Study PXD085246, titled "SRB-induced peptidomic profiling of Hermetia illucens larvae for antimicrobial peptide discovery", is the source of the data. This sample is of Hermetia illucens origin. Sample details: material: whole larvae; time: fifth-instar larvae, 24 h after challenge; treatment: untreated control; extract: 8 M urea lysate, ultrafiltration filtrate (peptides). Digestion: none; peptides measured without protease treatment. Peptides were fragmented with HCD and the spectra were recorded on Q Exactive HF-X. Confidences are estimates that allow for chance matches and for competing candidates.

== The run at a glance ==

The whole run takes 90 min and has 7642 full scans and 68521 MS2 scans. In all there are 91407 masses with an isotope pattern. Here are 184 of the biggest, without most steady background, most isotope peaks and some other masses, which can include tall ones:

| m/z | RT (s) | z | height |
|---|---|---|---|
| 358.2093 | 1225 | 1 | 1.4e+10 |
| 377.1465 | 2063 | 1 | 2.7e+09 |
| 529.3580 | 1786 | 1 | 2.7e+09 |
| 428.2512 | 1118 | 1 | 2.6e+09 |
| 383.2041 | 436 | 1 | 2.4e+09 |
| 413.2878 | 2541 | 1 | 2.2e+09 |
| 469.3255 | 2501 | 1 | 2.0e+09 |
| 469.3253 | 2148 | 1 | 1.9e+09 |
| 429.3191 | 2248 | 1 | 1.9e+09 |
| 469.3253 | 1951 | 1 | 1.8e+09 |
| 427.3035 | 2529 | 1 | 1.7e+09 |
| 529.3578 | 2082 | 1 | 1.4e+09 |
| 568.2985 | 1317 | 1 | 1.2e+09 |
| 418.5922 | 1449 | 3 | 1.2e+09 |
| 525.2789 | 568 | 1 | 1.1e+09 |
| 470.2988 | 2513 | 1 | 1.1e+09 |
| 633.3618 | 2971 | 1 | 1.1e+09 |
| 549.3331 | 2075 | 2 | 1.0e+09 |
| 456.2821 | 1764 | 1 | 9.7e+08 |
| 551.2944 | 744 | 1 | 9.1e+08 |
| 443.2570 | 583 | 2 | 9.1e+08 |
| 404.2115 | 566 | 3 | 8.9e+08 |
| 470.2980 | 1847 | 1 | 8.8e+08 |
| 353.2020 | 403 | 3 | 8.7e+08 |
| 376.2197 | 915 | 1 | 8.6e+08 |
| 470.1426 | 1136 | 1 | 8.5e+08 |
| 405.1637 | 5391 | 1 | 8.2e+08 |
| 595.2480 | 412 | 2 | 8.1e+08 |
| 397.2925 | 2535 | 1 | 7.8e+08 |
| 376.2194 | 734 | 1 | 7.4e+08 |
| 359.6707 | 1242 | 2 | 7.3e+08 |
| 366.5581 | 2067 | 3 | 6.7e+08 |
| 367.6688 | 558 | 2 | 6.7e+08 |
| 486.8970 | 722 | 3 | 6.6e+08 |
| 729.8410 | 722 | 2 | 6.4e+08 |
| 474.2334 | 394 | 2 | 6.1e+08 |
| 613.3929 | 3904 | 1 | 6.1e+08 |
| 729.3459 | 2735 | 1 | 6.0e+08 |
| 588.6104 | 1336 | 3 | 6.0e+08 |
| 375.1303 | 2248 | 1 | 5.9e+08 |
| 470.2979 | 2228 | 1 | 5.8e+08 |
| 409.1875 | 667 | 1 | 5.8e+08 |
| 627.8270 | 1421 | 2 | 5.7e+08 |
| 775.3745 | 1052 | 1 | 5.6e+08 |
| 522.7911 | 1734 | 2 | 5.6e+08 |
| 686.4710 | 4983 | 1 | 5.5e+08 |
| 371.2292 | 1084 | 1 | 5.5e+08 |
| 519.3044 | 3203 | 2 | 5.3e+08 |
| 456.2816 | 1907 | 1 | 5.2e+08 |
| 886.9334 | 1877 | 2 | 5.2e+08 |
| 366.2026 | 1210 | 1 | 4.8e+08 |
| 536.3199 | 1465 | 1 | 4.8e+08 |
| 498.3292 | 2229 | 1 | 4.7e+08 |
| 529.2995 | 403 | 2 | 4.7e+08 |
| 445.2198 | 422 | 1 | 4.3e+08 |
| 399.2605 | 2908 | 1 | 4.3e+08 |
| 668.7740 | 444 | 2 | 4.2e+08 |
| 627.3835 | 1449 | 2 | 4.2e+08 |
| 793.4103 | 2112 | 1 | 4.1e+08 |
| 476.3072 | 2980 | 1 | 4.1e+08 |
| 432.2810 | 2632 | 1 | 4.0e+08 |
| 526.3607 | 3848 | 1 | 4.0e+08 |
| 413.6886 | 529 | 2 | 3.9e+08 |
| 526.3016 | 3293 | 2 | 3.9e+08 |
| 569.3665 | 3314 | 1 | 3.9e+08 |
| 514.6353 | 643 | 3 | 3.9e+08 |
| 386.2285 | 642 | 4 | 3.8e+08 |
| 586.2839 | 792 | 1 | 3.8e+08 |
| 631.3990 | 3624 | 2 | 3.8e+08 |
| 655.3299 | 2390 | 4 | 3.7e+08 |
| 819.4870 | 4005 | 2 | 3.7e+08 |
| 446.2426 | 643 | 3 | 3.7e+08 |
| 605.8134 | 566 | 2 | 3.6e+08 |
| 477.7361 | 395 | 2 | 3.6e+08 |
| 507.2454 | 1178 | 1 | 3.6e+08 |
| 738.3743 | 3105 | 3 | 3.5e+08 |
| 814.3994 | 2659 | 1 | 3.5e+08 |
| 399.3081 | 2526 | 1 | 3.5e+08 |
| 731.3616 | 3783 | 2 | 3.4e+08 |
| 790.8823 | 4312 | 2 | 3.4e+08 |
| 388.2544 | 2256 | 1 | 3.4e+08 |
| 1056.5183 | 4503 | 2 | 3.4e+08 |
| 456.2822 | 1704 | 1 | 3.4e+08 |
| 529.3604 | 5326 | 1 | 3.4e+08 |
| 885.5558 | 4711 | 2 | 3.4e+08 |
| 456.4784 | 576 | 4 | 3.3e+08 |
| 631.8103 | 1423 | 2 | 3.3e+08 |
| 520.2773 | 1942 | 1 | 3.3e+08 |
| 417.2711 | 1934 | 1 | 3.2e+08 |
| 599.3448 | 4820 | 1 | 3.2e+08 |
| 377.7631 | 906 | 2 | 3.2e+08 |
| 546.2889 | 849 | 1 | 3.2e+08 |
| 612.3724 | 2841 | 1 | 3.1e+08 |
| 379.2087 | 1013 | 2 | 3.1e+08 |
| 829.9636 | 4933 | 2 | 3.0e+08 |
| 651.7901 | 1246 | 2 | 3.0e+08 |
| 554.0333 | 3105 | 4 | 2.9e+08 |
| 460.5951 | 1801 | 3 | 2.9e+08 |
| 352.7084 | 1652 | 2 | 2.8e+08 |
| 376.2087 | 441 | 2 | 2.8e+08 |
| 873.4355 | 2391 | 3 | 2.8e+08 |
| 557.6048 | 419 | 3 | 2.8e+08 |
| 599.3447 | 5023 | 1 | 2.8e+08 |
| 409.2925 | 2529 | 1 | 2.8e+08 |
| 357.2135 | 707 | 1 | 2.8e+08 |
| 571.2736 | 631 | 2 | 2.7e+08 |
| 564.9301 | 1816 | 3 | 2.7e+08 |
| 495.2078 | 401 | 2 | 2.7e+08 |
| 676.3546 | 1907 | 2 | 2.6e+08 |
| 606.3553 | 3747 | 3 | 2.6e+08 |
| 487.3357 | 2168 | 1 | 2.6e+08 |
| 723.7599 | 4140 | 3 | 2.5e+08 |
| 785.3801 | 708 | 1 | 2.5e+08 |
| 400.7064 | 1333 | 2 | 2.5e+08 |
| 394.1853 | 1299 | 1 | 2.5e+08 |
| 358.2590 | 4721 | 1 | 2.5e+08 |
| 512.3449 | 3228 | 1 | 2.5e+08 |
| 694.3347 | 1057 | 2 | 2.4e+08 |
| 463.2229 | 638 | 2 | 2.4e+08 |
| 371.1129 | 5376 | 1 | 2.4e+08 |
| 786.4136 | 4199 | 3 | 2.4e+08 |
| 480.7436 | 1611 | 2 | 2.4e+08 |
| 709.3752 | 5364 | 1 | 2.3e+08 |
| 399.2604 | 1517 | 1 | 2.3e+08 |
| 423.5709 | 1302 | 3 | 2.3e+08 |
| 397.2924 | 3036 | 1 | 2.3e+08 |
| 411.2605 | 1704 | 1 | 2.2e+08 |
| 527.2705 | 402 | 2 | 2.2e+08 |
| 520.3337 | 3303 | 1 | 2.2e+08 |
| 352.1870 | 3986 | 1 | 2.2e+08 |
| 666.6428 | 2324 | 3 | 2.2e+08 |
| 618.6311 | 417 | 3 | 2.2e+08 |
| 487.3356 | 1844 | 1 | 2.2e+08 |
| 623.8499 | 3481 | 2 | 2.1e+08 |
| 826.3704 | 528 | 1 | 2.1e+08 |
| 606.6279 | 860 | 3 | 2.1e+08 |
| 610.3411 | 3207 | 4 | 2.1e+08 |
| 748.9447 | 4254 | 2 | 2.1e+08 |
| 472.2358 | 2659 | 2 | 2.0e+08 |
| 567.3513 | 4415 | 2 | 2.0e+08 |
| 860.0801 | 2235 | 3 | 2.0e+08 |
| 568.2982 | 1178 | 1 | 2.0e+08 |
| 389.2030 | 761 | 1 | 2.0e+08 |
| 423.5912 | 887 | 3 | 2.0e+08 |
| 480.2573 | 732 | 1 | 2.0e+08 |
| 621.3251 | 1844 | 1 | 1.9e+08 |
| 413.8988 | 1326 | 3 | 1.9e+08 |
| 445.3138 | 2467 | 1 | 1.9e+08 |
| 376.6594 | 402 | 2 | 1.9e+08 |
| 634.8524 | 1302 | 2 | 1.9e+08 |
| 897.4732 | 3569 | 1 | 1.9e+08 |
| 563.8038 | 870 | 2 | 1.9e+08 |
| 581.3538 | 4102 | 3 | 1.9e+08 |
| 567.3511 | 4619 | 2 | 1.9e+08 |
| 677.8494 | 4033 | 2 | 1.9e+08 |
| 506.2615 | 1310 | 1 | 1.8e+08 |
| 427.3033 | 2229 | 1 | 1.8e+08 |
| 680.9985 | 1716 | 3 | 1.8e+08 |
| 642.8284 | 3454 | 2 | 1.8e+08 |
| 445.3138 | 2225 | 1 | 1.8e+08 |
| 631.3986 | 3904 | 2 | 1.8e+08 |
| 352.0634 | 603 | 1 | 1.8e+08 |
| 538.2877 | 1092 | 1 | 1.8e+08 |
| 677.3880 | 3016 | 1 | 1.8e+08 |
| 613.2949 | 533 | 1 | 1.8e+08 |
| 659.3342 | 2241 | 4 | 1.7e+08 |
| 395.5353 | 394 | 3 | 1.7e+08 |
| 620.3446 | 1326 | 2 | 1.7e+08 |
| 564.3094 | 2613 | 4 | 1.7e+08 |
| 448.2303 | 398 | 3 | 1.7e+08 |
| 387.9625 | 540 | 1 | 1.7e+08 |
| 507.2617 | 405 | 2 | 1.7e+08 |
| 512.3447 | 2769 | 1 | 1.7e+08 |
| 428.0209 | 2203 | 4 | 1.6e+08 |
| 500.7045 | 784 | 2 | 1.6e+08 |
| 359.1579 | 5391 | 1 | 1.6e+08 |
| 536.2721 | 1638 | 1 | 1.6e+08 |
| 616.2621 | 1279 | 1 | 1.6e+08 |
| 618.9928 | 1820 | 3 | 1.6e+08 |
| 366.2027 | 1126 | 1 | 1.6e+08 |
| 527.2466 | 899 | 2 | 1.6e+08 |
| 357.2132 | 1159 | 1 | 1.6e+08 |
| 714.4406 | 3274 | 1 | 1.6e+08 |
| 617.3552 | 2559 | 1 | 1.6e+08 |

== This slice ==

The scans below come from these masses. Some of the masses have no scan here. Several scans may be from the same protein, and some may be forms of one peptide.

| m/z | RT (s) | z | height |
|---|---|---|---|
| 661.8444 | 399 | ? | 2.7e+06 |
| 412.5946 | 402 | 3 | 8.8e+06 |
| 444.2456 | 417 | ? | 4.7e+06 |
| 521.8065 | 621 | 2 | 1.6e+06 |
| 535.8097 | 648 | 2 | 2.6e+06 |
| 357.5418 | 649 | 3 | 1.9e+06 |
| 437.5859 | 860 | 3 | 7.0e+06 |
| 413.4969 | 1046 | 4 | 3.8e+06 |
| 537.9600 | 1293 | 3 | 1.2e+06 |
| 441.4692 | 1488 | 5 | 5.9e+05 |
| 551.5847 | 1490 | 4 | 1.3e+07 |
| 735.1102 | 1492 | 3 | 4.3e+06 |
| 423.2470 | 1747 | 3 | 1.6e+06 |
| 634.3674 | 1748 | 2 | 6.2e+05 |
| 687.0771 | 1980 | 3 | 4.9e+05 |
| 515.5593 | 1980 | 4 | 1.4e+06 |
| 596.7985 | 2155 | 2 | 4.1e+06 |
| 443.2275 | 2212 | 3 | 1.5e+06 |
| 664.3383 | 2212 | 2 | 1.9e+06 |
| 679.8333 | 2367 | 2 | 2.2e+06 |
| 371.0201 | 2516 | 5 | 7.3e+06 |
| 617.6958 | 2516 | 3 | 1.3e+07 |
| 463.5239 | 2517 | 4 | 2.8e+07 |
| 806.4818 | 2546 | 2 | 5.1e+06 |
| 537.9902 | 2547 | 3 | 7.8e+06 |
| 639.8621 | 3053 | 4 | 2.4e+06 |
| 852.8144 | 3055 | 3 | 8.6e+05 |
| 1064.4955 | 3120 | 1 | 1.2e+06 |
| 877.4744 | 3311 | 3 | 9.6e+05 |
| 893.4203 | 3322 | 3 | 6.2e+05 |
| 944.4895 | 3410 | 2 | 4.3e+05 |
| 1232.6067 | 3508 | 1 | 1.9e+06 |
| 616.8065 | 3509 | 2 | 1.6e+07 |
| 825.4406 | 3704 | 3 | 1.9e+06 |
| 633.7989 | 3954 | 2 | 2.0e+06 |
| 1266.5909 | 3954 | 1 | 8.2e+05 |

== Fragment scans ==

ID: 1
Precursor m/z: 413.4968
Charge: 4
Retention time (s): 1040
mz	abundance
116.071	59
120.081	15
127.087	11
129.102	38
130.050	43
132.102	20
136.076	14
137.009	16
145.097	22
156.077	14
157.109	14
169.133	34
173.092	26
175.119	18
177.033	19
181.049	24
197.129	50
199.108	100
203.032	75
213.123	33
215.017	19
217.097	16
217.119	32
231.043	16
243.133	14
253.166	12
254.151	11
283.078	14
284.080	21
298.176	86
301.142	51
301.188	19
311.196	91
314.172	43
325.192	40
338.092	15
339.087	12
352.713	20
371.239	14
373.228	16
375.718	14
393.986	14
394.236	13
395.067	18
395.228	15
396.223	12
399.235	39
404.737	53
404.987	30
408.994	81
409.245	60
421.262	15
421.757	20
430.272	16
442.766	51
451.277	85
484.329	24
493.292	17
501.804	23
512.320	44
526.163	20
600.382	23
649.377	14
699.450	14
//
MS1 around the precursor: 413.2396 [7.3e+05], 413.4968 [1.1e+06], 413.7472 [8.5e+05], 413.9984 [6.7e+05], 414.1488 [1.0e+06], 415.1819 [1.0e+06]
Ions assigned: 175.12: y1; 451.28: y7++; 301.19: y7+++; 501.80: y8++; 399.24: b3; 512.32: b4; 649.38: b5; 325.19: b5++; 375.72: b6++; 157.11: y1-H2O; 394.24: y6-NH3++; 442.77: y7-NH3++; 493.29: y8-NH3++; 253.17: b2-NH3; 127.09: b2-NH3++; 371.24: a3; 408.99: precursor-H2O++++; 409.25: precursor-NH3++++; 298.18: internal-TPV; 120.08: imm. F
Proposed peptides:
  LREIHTPVFRRAR (fairly confident, 90%)
Source protein: Uncharacterized protein (HERILL_LOCUS12711, A0A7R8YYK9)

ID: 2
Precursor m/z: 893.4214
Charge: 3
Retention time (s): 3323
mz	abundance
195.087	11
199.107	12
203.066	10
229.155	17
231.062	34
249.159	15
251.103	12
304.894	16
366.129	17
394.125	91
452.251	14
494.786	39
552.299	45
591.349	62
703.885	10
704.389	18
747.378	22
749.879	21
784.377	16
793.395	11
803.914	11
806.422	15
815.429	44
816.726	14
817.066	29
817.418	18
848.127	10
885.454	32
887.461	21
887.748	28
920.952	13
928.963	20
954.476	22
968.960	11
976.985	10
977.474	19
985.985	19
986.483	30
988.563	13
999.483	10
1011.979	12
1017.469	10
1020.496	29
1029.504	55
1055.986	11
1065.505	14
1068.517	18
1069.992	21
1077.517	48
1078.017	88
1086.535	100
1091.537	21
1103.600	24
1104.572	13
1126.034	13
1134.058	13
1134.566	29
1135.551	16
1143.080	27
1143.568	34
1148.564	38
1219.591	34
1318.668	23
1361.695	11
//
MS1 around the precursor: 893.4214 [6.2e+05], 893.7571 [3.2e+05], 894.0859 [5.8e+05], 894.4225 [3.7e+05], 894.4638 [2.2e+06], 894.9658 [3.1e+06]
Ions assigned: 988.56: y8; 494.79: y8++; 1103.60: y9; 552.30: y9++; 747.38: y12++; 803.91: y13++; 885.45: y14++; 928.96: y15++; 985.99: y16++; 1029.50: y17++; 1086.54: y18++; 1143.08: y19++; 231.06: b2; 394.13: b3; 976.99: y16-H2O++; 977.47: y16-NH3++; 1020.50: y17-H2O++; 1077.52: y18-H2O++; 1078.02: y18-NH3++; 1134.06: y19-H2O++; 1134.57: y19-NH3++; 203.07: a2; 366.13: a3; 887.75: precursor-NH3+++; 251.10: internal-SY; 986.48: y16++ isotope
Proposed peptides:
  DDYLNSNSYIQFDDEARRIRTS (confident, 99%)
Source protein: Uncharacterized protein (HERILL_LOCUS12711, A0A7R8YYK9)

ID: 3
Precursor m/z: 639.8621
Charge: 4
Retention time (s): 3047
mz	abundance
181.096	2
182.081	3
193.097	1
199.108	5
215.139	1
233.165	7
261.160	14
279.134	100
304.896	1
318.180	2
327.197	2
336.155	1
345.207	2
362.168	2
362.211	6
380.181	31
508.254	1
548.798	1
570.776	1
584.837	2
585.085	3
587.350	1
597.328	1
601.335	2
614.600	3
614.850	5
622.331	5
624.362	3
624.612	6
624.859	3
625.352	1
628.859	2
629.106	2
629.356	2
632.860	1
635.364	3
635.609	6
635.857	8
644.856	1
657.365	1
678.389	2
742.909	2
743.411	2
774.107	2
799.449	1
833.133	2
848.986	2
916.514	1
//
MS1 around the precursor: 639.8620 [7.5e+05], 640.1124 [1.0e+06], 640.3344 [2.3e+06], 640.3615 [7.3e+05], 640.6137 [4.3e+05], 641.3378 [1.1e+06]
Ions assigned: 587.35: y5; 916.51: y8; 678.39: y12++; 799.45: y14++; 848.99: y15++; 508.25: b4; 601.34: b10++; 644.86: b11++; 742.91: b13++; 657.37: b17+++; 635.86: b11-H2O++; 635.36: precursor-H2O++++; 635.61: precursor-NH3++++; 743.41: b13++ isotope
Proposed peptides:
  RTYSPVRVIESPVRELSPIRTT (fairly confident, 90%)
Source protein: Uncharacterized protein (HERILL_LOCUS12711, A0A7R8YYK9)

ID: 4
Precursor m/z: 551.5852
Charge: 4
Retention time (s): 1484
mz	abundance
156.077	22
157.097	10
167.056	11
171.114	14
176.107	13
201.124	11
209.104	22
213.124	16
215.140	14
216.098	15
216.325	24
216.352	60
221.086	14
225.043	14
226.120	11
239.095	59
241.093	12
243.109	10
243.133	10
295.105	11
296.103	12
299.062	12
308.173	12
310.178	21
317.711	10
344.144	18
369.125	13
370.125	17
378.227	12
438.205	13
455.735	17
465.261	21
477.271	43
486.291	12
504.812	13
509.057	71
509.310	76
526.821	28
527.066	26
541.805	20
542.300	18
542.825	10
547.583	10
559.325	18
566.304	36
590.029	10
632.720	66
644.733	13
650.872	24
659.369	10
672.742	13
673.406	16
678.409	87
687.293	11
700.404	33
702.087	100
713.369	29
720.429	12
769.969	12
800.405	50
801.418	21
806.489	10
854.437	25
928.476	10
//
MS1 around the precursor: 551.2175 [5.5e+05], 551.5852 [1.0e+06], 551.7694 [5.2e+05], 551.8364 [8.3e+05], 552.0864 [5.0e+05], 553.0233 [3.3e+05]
Ions assigned: 559.33: y5; 650.87: y12++; 700.40: y13++; 806.49: y15++; 590.03: y16+++; 632.72: y17+++; 678.41: y18+++; 509.06: y18++++; 702.09: y19+++; 526.82: y19++++; 171.11: b2; 308.17: b3; 542.30: y5-NH3; 509.31: y18++++ isotope
Proposed peptides:
  VAHKRLVVGTRIINSPVRST (fairly confident, 90%)
Source protein: Uncharacterized protein (HERILL_LOCUS12711, A0A7R8YYK9)

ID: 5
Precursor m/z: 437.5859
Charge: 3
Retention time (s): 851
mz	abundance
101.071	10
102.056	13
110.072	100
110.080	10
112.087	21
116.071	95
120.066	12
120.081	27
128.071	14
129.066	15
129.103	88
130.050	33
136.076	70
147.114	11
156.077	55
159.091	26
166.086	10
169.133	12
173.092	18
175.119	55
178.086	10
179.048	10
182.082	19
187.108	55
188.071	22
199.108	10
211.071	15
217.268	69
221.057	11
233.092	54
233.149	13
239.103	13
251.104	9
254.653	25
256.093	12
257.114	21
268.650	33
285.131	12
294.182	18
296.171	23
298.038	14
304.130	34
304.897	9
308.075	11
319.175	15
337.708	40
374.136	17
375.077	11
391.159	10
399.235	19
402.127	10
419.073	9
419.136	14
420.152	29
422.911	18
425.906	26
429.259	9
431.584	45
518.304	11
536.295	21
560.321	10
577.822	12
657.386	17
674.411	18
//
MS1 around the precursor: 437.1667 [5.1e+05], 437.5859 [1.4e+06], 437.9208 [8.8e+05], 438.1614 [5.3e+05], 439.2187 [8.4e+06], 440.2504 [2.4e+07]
Ions assigned: 175.12: y1; 674.41: y5; 337.71: y5++; 577.82: y9++; 399.24: b3; 536.30: b4; 268.65: b4++; 319.18: b5++; 657.39: y5-NH3; 431.58: precursor-H2O+++; 102.06: imm. E; 110.07: imm. H; 112.09: imm. R-NH3; 120.08: imm. F
Proposed peptides:
  REIHTPVFRR (leaning, 80%)
Source protein: Uncharacterized protein (HERILL_LOCUS12711, A0A7R8YYK9), if the peptide is right

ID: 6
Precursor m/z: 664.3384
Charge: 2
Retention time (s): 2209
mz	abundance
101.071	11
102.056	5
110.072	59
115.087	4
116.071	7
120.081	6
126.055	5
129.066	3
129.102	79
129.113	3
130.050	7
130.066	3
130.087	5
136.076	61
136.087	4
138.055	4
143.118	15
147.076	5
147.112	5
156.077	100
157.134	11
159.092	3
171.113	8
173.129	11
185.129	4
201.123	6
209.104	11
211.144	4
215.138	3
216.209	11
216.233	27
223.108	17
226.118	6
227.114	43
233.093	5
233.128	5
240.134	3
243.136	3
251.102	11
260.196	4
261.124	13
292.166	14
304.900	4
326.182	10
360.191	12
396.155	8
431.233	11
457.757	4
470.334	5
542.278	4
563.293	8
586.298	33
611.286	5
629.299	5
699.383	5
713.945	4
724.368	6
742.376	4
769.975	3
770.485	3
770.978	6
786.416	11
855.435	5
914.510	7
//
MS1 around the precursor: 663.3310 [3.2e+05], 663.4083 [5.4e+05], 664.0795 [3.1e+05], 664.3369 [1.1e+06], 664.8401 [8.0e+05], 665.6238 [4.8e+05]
Ions assigned: 156.08: y1; 227.11: y2; 326.18: y3; 586.30: y5; 699.38: y6; 786.42: y7; 914.51: y8; 457.76: y8++; 251.10: b2; 629.30: b5; 742.38: b6; 209.10: y2-H2O; 233.09: b2-H2O; 396.16: b3-H2O; 611.29: b5-H2O; 724.37: b6-H2O; 542.28: b9-H2O++; 223.11: a2; 143.12: internal-VA-CO; 171.11: internal-VA; 173.13: internal-SI-CO; 201.12: internal-SI; 211.14: internal-IP; 233.13: internal-PY-CO; 261.12: internal-PY; 292.17: internal-YK; 360.19: internal-PYV; 110.07: imm. H; 136.08: imm. Y
Proposed peptides:
  YSYKSIPYVAH (confident, 99%)
Source protein: Uncharacterized protein (HERILL_LOCUS12711, A0A7R8YYK9)

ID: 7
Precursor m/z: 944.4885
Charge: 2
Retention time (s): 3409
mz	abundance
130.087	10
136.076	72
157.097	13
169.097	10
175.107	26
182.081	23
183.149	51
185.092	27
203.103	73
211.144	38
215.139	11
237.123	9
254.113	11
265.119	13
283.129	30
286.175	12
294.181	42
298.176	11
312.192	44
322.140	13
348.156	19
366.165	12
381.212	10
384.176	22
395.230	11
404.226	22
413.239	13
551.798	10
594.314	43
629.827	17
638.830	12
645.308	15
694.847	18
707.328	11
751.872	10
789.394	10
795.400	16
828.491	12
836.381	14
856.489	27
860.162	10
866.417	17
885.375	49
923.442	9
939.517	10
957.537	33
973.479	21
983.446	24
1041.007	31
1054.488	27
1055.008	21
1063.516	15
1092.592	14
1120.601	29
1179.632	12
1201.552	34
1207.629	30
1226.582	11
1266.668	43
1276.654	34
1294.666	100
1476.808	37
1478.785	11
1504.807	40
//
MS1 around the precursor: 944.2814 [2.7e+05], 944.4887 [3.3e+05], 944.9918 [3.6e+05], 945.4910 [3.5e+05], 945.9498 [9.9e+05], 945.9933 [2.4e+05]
Ions assigned: 182.08: y1; 283.13: y2; 384.18: y3; 594.31: y5; 185.09: b2; 298.18: b3; 856.49: b8; 957.54: b9; 1120.60: b10; 1207.63: b11; 1294.67: b12; 1504.81: b14; 265.12: y2-H2O; 366.17: y3-H2O; 551.80: b10-H2O++; 1276.65: b12-H2O; 638.83: b12-H2O++; 157.10: a2; 828.49: a8; 1179.63: a11; 1266.67: a12; 1476.81: a14; 294.18: internal-PIT-H2O; 312.19: internal-PIT; 413.24: internal-PITT; 136.08: imm. Y
Proposed peptides:
  SPIRTTSLTYSSPITTY (confident, 99%)
Source protein: Uncharacterized protein (HERILL_LOCUS12711, A0A7R8YYK9)

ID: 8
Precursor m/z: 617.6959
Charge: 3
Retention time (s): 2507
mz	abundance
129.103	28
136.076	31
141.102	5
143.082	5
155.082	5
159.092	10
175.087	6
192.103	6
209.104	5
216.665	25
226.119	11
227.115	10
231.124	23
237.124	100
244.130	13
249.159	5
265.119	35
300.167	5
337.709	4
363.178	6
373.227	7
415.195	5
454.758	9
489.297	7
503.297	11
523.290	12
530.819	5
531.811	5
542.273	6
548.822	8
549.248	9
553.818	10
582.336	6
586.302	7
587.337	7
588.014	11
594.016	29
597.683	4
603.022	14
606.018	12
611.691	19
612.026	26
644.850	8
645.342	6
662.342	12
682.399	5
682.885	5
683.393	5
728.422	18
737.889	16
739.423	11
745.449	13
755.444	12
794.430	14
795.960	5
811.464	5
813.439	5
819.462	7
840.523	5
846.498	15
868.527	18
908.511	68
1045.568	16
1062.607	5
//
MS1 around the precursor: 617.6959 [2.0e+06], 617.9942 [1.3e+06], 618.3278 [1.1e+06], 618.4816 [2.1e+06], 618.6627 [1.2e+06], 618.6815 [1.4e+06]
Ions assigned: 745.45: y6; 373.23: y6++; 846.50: y7; 548.82: y9++; 594.02: y15+++; 143.08: b2; 244.13: b3; 755.44: b7; 868.53: b8; 503.30: b9++; 553.82: b10++; 728.42: y6-NH3; 682.89: y11-NH3++; 739.42: y12-NH3++; 795.96: y13-NH3++; 226.12: b3-H2O; 611.69: precursor-H2O+++; 612.03: precursor-NH3+++
Proposed peptides:
  AATLLREIHTPVFRRA (fairly confident, 90%)
Source protein: Uncharacterized protein (HERILL_LOCUS12711, A0A7R8YYK9)
Further peaks fit a co-eluting peptide: TYLWDKHPIRPFAHA, 3+, precursor 617.99. Ions: 227.12: y2; 265.12: b2; 542.27: y5; 811.46: y7; 908.51: y8; 1045.57: y9

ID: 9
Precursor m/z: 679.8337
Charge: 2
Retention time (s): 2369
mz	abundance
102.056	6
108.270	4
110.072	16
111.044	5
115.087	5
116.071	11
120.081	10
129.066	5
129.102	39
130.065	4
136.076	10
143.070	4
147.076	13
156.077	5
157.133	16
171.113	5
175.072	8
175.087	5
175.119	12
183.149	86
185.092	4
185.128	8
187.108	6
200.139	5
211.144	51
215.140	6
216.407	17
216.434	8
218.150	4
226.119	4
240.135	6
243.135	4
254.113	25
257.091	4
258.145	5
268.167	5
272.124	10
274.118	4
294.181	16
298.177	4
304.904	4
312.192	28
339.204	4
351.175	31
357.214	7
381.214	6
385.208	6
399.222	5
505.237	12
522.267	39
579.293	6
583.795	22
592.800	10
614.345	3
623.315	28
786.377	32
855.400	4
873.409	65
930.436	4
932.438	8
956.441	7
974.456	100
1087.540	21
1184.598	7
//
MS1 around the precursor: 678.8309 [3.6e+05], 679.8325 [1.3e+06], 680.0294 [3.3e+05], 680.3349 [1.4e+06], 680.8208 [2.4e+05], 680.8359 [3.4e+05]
Ions assigned: 175.12: y1; 522.27: y4; 623.32: y5; 786.38: y6; 873.41: y7; 974.46: y8; 1087.54: y9; 1184.60: y10; 592.80: y10++; 175.07: b2; 272.12: b3; 385.21: b4; 505.24: y4-NH3; 855.40: y7-H2O; 956.44: y8-H2O; 583.80: y10-H2O++; 254.11: b3-H2O; 147.08: a2; 357.21: a4; 183.15: internal-PL-CO; 185.09: internal-SP; 211.14: internal-PL; 215.14: internal-LT; 294.18: internal-PLT-H2O; 298.18: internal-SPL; 312.19: internal-PLT; 399.22: internal-SPLT; 136.08: imm. Y
Proposed peptides:
  SSPLTSYTPSYR (confident, 99%)
Source protein: Uncharacterized protein (HERILL_LOCUS12711, A0A7R8YYK9)

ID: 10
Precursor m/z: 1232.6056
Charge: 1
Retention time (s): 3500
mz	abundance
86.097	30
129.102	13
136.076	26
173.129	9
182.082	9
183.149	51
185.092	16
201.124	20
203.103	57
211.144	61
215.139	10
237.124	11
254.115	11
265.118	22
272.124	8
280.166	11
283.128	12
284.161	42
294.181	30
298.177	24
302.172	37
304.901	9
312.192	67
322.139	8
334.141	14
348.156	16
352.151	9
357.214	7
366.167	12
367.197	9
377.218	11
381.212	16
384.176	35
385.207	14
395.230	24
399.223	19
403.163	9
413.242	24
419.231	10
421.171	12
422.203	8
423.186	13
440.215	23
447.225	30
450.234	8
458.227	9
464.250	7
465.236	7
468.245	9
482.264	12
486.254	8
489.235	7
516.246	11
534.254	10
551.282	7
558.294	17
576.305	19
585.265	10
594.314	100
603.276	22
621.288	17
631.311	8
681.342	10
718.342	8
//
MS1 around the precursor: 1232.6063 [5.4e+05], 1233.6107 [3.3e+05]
Relative to scan 7, the neutral mass is about 655.36 Da lighter. Shared peaks include that scan's y1, y2, y3 and y5. Shifted by that mass: scan 7's b8 to 201.12 (b2 here), b9 to 302.17 (b3 here), b10 to 465.24 (b4 here).
Ions assigned: 182.08: y1; 283.13: y2; 384.18: y3; 594.31: y5; 681.34: y6; 201.12: b2; 302.17: b3; 465.24: b4; 265.12: y2-H2O; 366.17: y3-H2O; 576.31: y5-H2O; 534.25: b5-H2O; 621.29: b6-H2O; 718.34: b7-H2O; 173.13: a2; 254.12: internal-SSP-H2O; 272.12: internal-SSP; 280.17: internal-SPI-H2O; 294.18: internal-PIT-H2O; 298.18: internal-SPI; 312.19: internal-PIT; 334.14: internal-TYS-H2O; 352.15: internal-TYS; 385.21: internal-SSPI; 399.22: internal-SPIT; 413.24: internal-PITT; 86.10: imm. L/I; 136.08: imm. Y
Proposed peptides:
  SLTYSSPITTY (confident, 99%)
Source protein: Uncharacterized protein (HERILL_LOCUS12711, A0A7R8YYK9)

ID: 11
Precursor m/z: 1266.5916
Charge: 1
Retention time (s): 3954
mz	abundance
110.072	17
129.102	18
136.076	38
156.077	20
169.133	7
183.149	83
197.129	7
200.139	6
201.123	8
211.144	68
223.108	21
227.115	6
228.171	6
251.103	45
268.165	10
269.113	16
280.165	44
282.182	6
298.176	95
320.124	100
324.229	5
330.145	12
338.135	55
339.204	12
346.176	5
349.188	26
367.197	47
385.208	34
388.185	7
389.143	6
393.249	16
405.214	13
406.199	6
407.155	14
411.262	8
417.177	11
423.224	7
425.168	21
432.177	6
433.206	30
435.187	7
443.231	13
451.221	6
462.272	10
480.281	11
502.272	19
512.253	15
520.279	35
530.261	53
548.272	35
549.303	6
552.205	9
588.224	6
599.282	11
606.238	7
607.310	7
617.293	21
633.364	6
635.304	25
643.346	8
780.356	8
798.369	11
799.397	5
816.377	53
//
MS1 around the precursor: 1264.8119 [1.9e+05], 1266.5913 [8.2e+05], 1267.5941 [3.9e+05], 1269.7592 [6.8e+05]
Ions assigned: 269.11: y2; 432.18: y3; 606.24: y5; 816.38: y7; 251.10: b2; 338.14: b3; 451.22: b4; 548.27: b5; 588.22: y5-H2O; 798.37: y7-H2O; 530.26: b5-H2O; 643.35: b6-H2O; 223.11: a2; 423.22: a4; 520.28: a5; 280.17: internal-SLP-H2O; 298.18: internal-SLP; 324.23: internal-LPI; 385.21: internal-PISS; 411.26: internal-SLPI; 425.17: internal-SSYS; 635.30: internal-PISSYS; 136.08: imm. Y
Proposed peptides:
  SYSLPISSYSY (fairly confident, 95%)
Source protein: Uncharacterized protein (HERILL_LOCUS12711, A0A7R8YYK9)

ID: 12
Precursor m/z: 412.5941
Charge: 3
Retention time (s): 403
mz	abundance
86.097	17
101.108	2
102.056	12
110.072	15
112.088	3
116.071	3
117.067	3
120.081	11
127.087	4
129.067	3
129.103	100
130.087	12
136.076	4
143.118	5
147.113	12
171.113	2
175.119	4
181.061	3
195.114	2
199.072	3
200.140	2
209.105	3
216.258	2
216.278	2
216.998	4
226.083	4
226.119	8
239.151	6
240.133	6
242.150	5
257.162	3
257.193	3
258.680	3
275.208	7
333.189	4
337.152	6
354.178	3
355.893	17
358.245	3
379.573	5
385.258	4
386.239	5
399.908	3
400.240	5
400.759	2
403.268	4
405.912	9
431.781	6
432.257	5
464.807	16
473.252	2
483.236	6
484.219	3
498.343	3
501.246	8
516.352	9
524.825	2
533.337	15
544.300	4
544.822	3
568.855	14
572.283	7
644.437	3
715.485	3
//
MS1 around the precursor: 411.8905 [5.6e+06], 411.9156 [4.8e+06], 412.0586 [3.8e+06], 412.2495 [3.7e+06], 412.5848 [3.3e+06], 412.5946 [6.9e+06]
Compared with scan 4, this peptide measures about 967.55 Da lighter. Recurring here: scan 4's b2. Moved by the same mass, divided by the ion's charge: scan 4's y18+++ to 355.89 (y9+++ here), y19+++ to 379.57 (y10+++ here).
Ions assigned: 175.12: y1; 333.19: y3; 432.26: y4; 400.76: y7++; 464.81: y8++; 533.34: y9++; 355.89: y9+++; 568.86: y10++; 379.57: y10+++; 171.11: b2; 257.16: y5-H2O++; 524.83: y9-NH3++; 143.12: a2; 86.10: imm. L/I; 101.11: imm. K; 110.07: imm. H; 112.09: imm. R-NH3
Proposed peptides:
  VAHKRLVVGTR (confident, 99%)
Source protein: Uncharacterized protein (HERILL_LOCUS12711, A0A7R8YYK9)

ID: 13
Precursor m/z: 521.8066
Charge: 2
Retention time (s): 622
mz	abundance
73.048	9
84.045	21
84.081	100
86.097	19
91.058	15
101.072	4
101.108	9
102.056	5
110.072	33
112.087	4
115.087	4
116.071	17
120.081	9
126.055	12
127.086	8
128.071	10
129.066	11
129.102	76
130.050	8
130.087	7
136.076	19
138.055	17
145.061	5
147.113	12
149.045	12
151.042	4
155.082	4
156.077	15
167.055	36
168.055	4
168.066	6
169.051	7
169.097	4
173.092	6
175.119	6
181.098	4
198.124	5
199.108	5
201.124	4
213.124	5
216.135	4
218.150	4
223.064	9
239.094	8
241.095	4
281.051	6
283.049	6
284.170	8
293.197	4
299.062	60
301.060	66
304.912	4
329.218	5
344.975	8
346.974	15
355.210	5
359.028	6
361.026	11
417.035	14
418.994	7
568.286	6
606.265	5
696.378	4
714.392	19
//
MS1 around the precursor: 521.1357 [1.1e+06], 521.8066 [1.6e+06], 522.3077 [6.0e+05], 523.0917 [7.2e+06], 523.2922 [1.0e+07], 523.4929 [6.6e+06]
Ions assigned: 147.11: y1; 284.17: y2; 355.21: y3; 714.39: y6; 216.14: b2; 329.22: b3; 129.10: y1-H2O; 130.09: y1-NH3; 198.12: b2-H2O; 199.11: b2-NH3; 101.11: a1; 84.08: imm. K-NH3; 86.10: imm. L/I; 110.07: imm. H; 136.08: imm. Y
Proposed peptides:
  KSIPYVAHK (confident, 98%)
Source protein: Uncharacterized protein (HERILL_LOCUS12711, A0A7R8YYK9)

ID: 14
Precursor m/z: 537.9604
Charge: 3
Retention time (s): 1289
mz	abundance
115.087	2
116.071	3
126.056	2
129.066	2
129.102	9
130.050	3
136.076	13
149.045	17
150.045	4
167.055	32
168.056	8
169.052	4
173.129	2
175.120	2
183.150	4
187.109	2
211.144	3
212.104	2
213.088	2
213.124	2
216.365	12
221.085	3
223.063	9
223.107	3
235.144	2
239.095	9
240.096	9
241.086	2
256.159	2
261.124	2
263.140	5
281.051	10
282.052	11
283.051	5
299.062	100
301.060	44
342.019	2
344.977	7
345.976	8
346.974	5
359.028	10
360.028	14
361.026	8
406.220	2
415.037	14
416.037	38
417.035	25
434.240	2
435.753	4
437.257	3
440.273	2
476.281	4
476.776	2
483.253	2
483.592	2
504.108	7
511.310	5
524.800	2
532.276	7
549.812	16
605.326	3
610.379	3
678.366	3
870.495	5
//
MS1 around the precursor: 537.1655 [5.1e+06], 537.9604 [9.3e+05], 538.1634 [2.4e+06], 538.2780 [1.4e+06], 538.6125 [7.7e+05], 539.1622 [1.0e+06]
Relative to scan 6, this peptide measures about 284.20 Da heavier. Moved by the same mass: that scan's y1 to 440.27 (y3 here), y2 to 511.31 (y4 here), y3 to 610.38 (y5 here), y5 to 870.50 (y7 here).
Ions assigned: 175.12: y1; 440.27: y3; 511.31: y4; 256.16: y4++; 610.38: y5; 870.50: y7; 435.75: y7++; 223.11: a2; 136.08: imm. Y
Proposed peptides:
  YSYKSIPYVAHKR (fairly confident, 90%)
Source protein: Uncharacterized protein (HERILL_LOCUS12711, A0A7R8YYK9)

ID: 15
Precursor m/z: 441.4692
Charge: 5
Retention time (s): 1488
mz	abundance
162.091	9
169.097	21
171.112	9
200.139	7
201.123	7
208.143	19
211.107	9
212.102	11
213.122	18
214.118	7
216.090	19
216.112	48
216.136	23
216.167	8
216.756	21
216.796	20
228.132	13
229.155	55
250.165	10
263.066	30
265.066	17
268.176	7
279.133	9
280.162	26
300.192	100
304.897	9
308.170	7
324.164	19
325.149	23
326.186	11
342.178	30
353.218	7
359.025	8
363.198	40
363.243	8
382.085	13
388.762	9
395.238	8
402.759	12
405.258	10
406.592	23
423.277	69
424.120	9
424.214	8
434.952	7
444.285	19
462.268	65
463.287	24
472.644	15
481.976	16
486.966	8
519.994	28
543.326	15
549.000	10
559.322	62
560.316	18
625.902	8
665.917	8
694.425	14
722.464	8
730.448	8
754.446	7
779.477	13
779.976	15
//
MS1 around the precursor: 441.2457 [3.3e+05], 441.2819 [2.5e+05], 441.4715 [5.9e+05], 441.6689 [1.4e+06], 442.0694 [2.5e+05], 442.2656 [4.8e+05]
Same neutral mass as scan 4, in a different charge state and at about the same time. Recurring here: scan 4's b2, b3 and y5.
Ions assigned: 363.20: y3; 462.27: y4; 559.32: y5; 280.16: y5++; 171.11: b2; 308.17: b3; 402.76: b7++; 406.59: b11+++; 665.92: b12++; 444.29: b12+++; 722.46: b13++; 481.98: b13+++; 779.48: b14++; 519.99: b14+++; 549.00: b15+++; 779.98: b14++ isotope
Proposed peptides:
  VAHKRLVVGTRIINSPVRST (confident, 99%)
Source protein: Uncharacterized protein (HERILL_LOCUS12711, A0A7R8YYK9)

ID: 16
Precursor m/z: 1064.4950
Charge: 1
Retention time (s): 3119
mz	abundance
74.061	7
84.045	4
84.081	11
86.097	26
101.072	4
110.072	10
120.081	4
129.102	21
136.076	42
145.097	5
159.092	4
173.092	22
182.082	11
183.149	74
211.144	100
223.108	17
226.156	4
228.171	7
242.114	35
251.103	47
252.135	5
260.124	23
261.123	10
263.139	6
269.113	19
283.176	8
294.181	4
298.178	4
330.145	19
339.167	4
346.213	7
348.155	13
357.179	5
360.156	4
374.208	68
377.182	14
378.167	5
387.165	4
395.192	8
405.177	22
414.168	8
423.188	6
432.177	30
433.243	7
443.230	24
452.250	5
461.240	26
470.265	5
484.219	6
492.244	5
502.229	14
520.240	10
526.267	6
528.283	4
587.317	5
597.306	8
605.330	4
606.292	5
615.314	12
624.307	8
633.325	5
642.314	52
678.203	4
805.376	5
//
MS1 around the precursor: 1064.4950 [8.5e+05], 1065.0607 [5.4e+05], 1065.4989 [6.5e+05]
Ions assigned: 182.08: y1; 269.11: y2; 432.18: y3; 642.31: y5; 805.38: y6; 173.09: b2; 260.12: b3; 423.19: b4; 520.24: b5; 633.33: b6; 251.10: y2-H2O; 414.17: y3-H2O; 624.31: y5-H2O; 405.18: b4-H2O; 502.23: b5-H2O; 615.31: b6-H2O; 74.06: a1; 145.10: a2; 395.19: a4; 492.24: a5; 605.33: a6; 330.15: internal-SYP-H2O; 348.16: internal-SYP; 374.21: internal-YPI; 461.24: internal-SYPI; 86.10: imm. L/I; 136.08: imm. Y
Proposed peptides:
  TASYPIYSY (confident, 99%)
Source protein: Uncharacterized protein (HERILL_LOCUS12711, A0A7R8YYK9)

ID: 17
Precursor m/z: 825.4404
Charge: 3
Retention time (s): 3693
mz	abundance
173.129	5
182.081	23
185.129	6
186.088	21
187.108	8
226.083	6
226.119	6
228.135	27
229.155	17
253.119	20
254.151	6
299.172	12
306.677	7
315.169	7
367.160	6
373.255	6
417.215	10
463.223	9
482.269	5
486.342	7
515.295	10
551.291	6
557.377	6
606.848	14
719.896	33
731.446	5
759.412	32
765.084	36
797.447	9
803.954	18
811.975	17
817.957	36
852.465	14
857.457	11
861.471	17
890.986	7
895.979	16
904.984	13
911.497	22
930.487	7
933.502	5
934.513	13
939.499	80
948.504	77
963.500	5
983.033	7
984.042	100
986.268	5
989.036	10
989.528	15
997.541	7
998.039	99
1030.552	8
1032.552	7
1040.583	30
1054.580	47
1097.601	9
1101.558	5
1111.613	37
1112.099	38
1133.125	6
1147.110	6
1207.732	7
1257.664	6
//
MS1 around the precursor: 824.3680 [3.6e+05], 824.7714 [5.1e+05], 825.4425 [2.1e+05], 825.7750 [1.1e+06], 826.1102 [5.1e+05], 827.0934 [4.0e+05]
Ions assigned: 182.08: y1; 253.12: y2; 367.16: y3; 515.30: b5; 306.68: b6++; 759.41: b7; 606.85: b11++; 719.90: b13++; 817.96: b15++; 861.47: b16++; 904.98: b17++; 948.50: b18++; 998.04: b19++; 1054.58: b20++; 1147.11: b22++; 463.22: y4-NH3; 852.47: b16-H2O++; 895.98: b17-H2O++; 939.50: b18-H2O++; 989.04: b19-H2O++; 989.53: b19-NH3++; 186.09: internal-NA; 187.11: internal-SV; 228.14: internal-LN; 299.17: internal-LNA
Proposed peptides:
  ARSVTPFPVTRPEPVSSSVLNAY (confident, 99%)
Source protein: Uncharacterized protein (HERILL_LOCUS12711, A0A7R8YYK9)

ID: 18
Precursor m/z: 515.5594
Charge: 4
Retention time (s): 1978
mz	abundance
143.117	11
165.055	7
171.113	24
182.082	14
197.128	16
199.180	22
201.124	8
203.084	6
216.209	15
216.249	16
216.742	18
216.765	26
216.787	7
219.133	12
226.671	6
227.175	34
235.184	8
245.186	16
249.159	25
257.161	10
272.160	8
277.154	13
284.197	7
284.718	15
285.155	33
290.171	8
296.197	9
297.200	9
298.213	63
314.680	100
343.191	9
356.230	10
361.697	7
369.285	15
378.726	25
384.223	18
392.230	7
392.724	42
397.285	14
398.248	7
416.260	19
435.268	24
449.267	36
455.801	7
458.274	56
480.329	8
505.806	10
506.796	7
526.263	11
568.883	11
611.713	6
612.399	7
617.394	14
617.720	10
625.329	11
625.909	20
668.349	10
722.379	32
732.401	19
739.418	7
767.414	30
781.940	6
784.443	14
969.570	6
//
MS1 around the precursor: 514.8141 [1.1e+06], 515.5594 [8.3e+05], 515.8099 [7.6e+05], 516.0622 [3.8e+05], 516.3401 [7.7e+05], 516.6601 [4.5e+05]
Ions assigned: 182.08: y1; 526.26: y4; 625.33: y5; 722.38: y6; 361.70: y6++; 732.40: y13++; 781.94: y14++; 455.80: b8++; 568.88: b10++; 625.91: b11++; 480.33: b4-NH3; 617.39: b11-NH3++
Proposed peptides:
  KRLVVGTRIINSPVRSTY (fairly confident, 90%)
Source protein: Uncharacterized protein (HERILL_LOCUS12711, A0A7R8YYK9)

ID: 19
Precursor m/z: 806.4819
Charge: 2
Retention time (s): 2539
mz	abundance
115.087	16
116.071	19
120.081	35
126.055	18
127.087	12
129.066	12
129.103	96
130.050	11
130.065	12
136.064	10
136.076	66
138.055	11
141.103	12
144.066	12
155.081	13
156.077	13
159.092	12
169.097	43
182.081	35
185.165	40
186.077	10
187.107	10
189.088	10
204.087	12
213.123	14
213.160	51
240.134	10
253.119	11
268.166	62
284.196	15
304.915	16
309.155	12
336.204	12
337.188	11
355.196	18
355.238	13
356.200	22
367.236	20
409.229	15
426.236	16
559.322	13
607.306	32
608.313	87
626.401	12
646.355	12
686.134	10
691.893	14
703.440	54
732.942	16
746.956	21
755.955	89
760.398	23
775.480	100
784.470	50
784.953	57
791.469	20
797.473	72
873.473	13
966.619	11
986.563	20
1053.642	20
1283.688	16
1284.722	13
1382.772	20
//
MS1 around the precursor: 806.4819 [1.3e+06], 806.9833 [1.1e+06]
Ions assigned: 559.32: y5; 646.36: y6; 760.40: y7; 873.47: y8; 986.56: y9; 213.16: b2; 626.40: b6; 966.62: b9; 1053.64: b10; 703.44: b13++; 746.96: b14++; 189.09: y2-H2O; 1382.77: y13-NH3; 691.89: y13-NH3++; 185.17: a2; 797.47: precursor-H2O++
Proposed peptides:
  LVVGTRIINSPVRST (confident, 99%)
Source protein: Uncharacterized protein (HERILL_LOCUS12711, A0A7R8YYK9)

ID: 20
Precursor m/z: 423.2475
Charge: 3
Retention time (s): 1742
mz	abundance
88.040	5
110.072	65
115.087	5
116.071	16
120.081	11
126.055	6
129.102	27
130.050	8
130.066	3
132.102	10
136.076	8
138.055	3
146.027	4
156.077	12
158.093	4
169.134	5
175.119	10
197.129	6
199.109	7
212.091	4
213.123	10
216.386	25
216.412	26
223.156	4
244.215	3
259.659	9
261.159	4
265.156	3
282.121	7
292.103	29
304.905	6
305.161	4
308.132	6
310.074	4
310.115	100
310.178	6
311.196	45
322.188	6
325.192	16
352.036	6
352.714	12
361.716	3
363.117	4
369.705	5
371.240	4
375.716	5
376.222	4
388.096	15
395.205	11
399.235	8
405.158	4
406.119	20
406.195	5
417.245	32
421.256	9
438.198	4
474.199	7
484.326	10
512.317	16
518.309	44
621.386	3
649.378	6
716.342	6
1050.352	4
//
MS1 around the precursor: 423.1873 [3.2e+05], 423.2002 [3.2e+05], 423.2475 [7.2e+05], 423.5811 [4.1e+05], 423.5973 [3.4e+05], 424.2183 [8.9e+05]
Against scan 1, the neutral mass is about 383.24 Da lighter. The peaks in common include scan 1's b3, b4, b5, b5++, b6++ and y1. Shifted by that mass, divided by the ion's charge: that scan's y7++ to 259.66 (y4++ here), y8++ to 310.18 (y5++ here).
Ions assigned: 175.12: y1; 322.19: y2; 421.26: y3; 518.31: y4; 259.66: y4++; 310.18: y5++; 399.24: b3; 512.32: b4; 649.38: b5; 325.19: b5++; 375.72: b6++; 158.09: y1-NH3; 305.16: y2-NH3; 369.71: y6-H2O++; 371.24: a3; 484.33: a4; 621.39: a5; 417.25: precursor-H2O+++; 110.07: imm. H; 120.08: imm. F
Proposed peptides:
  LREIHTPVFR (confident, 99%)
Source protein: Uncharacterized protein (HERILL_LOCUS12711, A0A7R8YYK9)

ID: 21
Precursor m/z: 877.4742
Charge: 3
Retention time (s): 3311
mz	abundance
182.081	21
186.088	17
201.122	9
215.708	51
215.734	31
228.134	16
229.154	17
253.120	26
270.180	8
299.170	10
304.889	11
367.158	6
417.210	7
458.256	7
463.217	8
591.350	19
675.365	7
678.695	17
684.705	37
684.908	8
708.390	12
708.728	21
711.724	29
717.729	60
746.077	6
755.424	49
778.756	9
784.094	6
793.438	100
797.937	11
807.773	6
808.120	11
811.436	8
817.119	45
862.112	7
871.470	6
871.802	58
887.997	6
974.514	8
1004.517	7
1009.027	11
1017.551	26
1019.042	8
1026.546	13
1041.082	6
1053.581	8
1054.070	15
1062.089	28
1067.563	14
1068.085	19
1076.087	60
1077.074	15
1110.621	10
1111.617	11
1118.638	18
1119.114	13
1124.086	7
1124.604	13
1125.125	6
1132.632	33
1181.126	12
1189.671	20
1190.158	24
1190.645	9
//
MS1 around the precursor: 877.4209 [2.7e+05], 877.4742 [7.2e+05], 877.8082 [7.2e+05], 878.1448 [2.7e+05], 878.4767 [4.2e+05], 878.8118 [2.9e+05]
Compared with scan 17, the neutral mass is about 156.10 Da heavier. The peaks in common include that scan's y1, y2 and y3. Moved by the same mass, divided by the ion's charge: that scan's b11++ to 684.91 (b12++ here), b13++ to 797.94 (b14++ here), b18++ to 1026.55 (b19++ here), b19++ to 1076.09 (b20++ here), b20++ to 1132.63 (b21++ here).
Ions assigned: 182.08: y1; 253.12: y2; 367.16: y3; 1124.09: y21++; 458.26: b8++; 1111.62: b10; 684.91: b12++; 797.94: b14++; 1026.55: b19++; 1076.09: b20++; 1132.63: b21++; 1189.67: b22++; 463.22: y4-NH3; 974.51: b18-NH3++; 1017.55: b19-H2O++; 1067.56: b20-NH3++; 1181.13: b22-NH3++; 871.47: precursor-H2O+++; 871.80: precursor-NH3+++; 299.17: internal-LNA
Proposed peptides:
  RARSVTPFPVTRPEPVSSSVLNAY (fairly confident, 90%)
Source protein: Uncharacterized protein (HERILL_LOCUS12711, A0A7R8YYK9)

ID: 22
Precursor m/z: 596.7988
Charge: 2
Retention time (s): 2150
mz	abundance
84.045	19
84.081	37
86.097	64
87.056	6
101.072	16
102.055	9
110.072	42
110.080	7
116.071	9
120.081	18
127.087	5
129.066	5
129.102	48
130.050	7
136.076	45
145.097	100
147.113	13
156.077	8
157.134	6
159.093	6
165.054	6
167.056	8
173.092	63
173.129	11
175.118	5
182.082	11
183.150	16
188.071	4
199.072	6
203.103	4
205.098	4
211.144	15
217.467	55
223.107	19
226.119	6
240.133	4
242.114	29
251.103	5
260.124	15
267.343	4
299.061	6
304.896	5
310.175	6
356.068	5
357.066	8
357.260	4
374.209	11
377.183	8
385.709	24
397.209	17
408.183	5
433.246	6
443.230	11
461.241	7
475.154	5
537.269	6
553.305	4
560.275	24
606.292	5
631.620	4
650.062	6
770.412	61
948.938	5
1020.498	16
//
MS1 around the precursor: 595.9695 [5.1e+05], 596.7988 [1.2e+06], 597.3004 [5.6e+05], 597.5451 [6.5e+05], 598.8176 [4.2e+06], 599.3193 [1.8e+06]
Against scan 16, the neutral mass is about 128.10 Da heavier. Shared peaks include that scan's b2 and b3. Shifted by that mass: that scan's y1 to 310.18 (y2 here), y2 to 397.21 (y3 here), y3 to 560.28 (y4 here), y5 to 770.41 (y6 here).
Ions assigned: 147.11: y1; 310.18: y2; 397.21: y3; 560.28: y4; 770.41: y6; 385.71: y6++; 1020.50: y8; 173.09: b2; 260.12: b3; 129.10: y1-H2O; 537.27: y9-H2O++; 242.11: b3-H2O; 145.10: a2; 183.15: internal-PI-CO; 211.14: internal-PI; 223.11: internal-SY-CO; 251.10: internal-SY; 374.21: internal-YPI; 461.24: internal-SYPI; 84.08: imm. K-NH3; 86.10: imm. L/I; 136.08: imm. Y
Proposed peptides:
  TASYPIYSYK (confident, 99%)
Source protein: Uncharacterized protein (HERILL_LOCUS12711, A0A7R8YYK9)

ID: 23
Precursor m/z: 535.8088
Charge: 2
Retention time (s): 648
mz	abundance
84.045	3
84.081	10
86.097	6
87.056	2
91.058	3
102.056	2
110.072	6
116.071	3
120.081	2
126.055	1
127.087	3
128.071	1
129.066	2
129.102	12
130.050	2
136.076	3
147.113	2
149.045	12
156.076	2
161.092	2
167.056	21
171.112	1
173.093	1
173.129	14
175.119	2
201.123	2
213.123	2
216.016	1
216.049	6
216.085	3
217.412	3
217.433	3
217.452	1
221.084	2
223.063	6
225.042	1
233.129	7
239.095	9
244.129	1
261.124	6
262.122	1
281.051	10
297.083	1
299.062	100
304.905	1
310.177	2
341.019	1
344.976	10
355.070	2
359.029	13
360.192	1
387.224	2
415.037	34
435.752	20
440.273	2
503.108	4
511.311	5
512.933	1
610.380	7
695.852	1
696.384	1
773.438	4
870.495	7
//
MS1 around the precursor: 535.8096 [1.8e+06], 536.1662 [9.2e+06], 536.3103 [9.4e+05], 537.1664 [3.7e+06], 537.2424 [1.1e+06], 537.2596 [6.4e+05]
Against scan 14, the neutral mass is about 541.26 Da lighter. Recurring here: scan 14's y1, y3, y4, y5, y7 and y7++.
Ions assigned: 175.12: y1; 440.27: y3; 511.31: y4; 610.38: y5; 773.44: y6; 387.22: y6++; 870.50: y7; 435.75: y7++; 201.12: b2; 173.13: a2; 84.08: imm. K-NH3; 86.10: imm. L/I; 110.07: imm. H; 136.08: imm. Y
Proposed peptides:
  SIPYVAHKR (confident, 98%)
Source protein: Uncharacterized protein (HERILL_LOCUS12711, A0A7R8YYK9)

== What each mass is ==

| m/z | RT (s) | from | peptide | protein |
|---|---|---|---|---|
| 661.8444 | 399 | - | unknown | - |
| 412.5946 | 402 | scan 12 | VAHKRLVVGTR | Uncharacterized protein (A0A7R8YYK9) |
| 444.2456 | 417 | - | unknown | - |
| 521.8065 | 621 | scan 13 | KSIPYVAHK | Uncharacterized protein (A0A7R8YYK9) |
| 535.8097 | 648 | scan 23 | SIPYVAHKR | Uncharacterized protein (A0A7R8YYK9) |
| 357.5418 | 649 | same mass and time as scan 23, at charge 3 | SIPYVAHKR | Uncharacterized protein (A0A7R8YYK9) |
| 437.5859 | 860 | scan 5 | REIHTPVFRR (uncertain) | Uncharacterized protein (A0A7R8YYK9), if the peptide is right |
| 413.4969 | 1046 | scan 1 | LREIHTPVFRRAR | Uncharacterized protein (A0A7R8YYK9) |
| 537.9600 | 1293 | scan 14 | YSYKSIPYVAHKR | Uncharacterized protein (A0A7R8YYK9) |
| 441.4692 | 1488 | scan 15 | VAHKRLVVGTRIINSPVRST | Uncharacterized protein (A0A7R8YYK9) |
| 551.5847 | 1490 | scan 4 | VAHKRLVVGTRIINSPVRST | Uncharacterized protein (A0A7R8YYK9) |
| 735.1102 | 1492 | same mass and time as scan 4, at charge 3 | VAHKRLVVGTRIINSPVRST | Uncharacterized protein (A0A7R8YYK9) |
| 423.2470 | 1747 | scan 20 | LREIHTPVFR | Uncharacterized protein (A0A7R8YYK9) |
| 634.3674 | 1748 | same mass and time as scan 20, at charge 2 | LREIHTPVFR | Uncharacterized protein (A0A7R8YYK9) |
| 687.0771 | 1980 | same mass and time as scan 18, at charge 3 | KRLVVGTRIINSPVRSTY | Uncharacterized protein (A0A7R8YYK9) |
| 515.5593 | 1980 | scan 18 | KRLVVGTRIINSPVRSTY | Uncharacterized protein (A0A7R8YYK9) |
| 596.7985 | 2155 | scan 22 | TASYPIYSYK | Uncharacterized protein (A0A7R8YYK9) |
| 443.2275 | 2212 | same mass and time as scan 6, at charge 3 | YSYKSIPYVAH | Uncharacterized protein (A0A7R8YYK9) |
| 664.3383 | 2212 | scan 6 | YSYKSIPYVAH | Uncharacterized protein (A0A7R8YYK9) |
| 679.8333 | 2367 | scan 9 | SSPLTSYTPSYR | Uncharacterized protein (A0A7R8YYK9) |
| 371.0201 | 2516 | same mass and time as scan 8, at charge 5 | AATLLREIHTPVFRRA | Uncharacterized protein (A0A7R8YYK9) |
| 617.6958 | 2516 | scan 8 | AATLLREIHTPVFRRA | Uncharacterized protein (A0A7R8YYK9) |
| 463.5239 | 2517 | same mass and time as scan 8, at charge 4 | AATLLREIHTPVFRRA | Uncharacterized protein (A0A7R8YYK9) |
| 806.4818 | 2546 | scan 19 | LVVGTRIINSPVRST | Uncharacterized protein (A0A7R8YYK9) |
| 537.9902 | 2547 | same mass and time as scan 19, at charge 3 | LVVGTRIINSPVRST | Uncharacterized protein (A0A7R8YYK9) |
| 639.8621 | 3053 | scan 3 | RTYSPVRVIESPVRELSPIRTT | Uncharacterized protein (A0A7R8YYK9) |
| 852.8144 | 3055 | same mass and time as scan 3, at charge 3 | RTYSPVRVIESPVRELSPIRTT | Uncharacterized protein (A0A7R8YYK9) |
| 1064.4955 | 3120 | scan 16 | TASYPIYSY | Uncharacterized protein (A0A7R8YYK9) |
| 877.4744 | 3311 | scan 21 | RARSVTPFPVTRPEPVSSSVLNAY | Uncharacterized protein (A0A7R8YYK9) |
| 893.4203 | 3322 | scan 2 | DDYLNSNSYIQFDDEARRIRTS | Uncharacterized protein (A0A7R8YYK9) |
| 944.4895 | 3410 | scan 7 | SPIRTTSLTYSSPITTY | Uncharacterized protein (A0A7R8YYK9) |
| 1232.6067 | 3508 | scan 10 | SLTYSSPITTY | Uncharacterized protein (A0A7R8YYK9) |
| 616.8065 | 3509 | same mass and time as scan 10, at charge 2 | SLTYSSPITTY | Uncharacterized protein (A0A7R8YYK9) |
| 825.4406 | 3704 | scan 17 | ARSVTPFPVTRPEPVSSSVLNAY | Uncharacterized protein (A0A7R8YYK9) |
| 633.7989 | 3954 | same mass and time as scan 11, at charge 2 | SYSLPISSYSY | Uncharacterized protein (A0A7R8YYK9) |
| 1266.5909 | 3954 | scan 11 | SYSLPISSYSY | Uncharacterized protein (A0A7R8YYK9) |

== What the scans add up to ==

- Scans 1, 2, 3, 4, 6, 7, 8, 9, 10, 11, 12, 13, 14, 15, 16, 17, 18, 19, 20, 21, 22 and 23: 21 peptides of Uncharacterized protein (HERILL_LOCUS12711, A0A7R8YYK9). These scans cover residues 157-191, 201-256 and 283-342 of its 754 residues. Scan 5 may belong here too.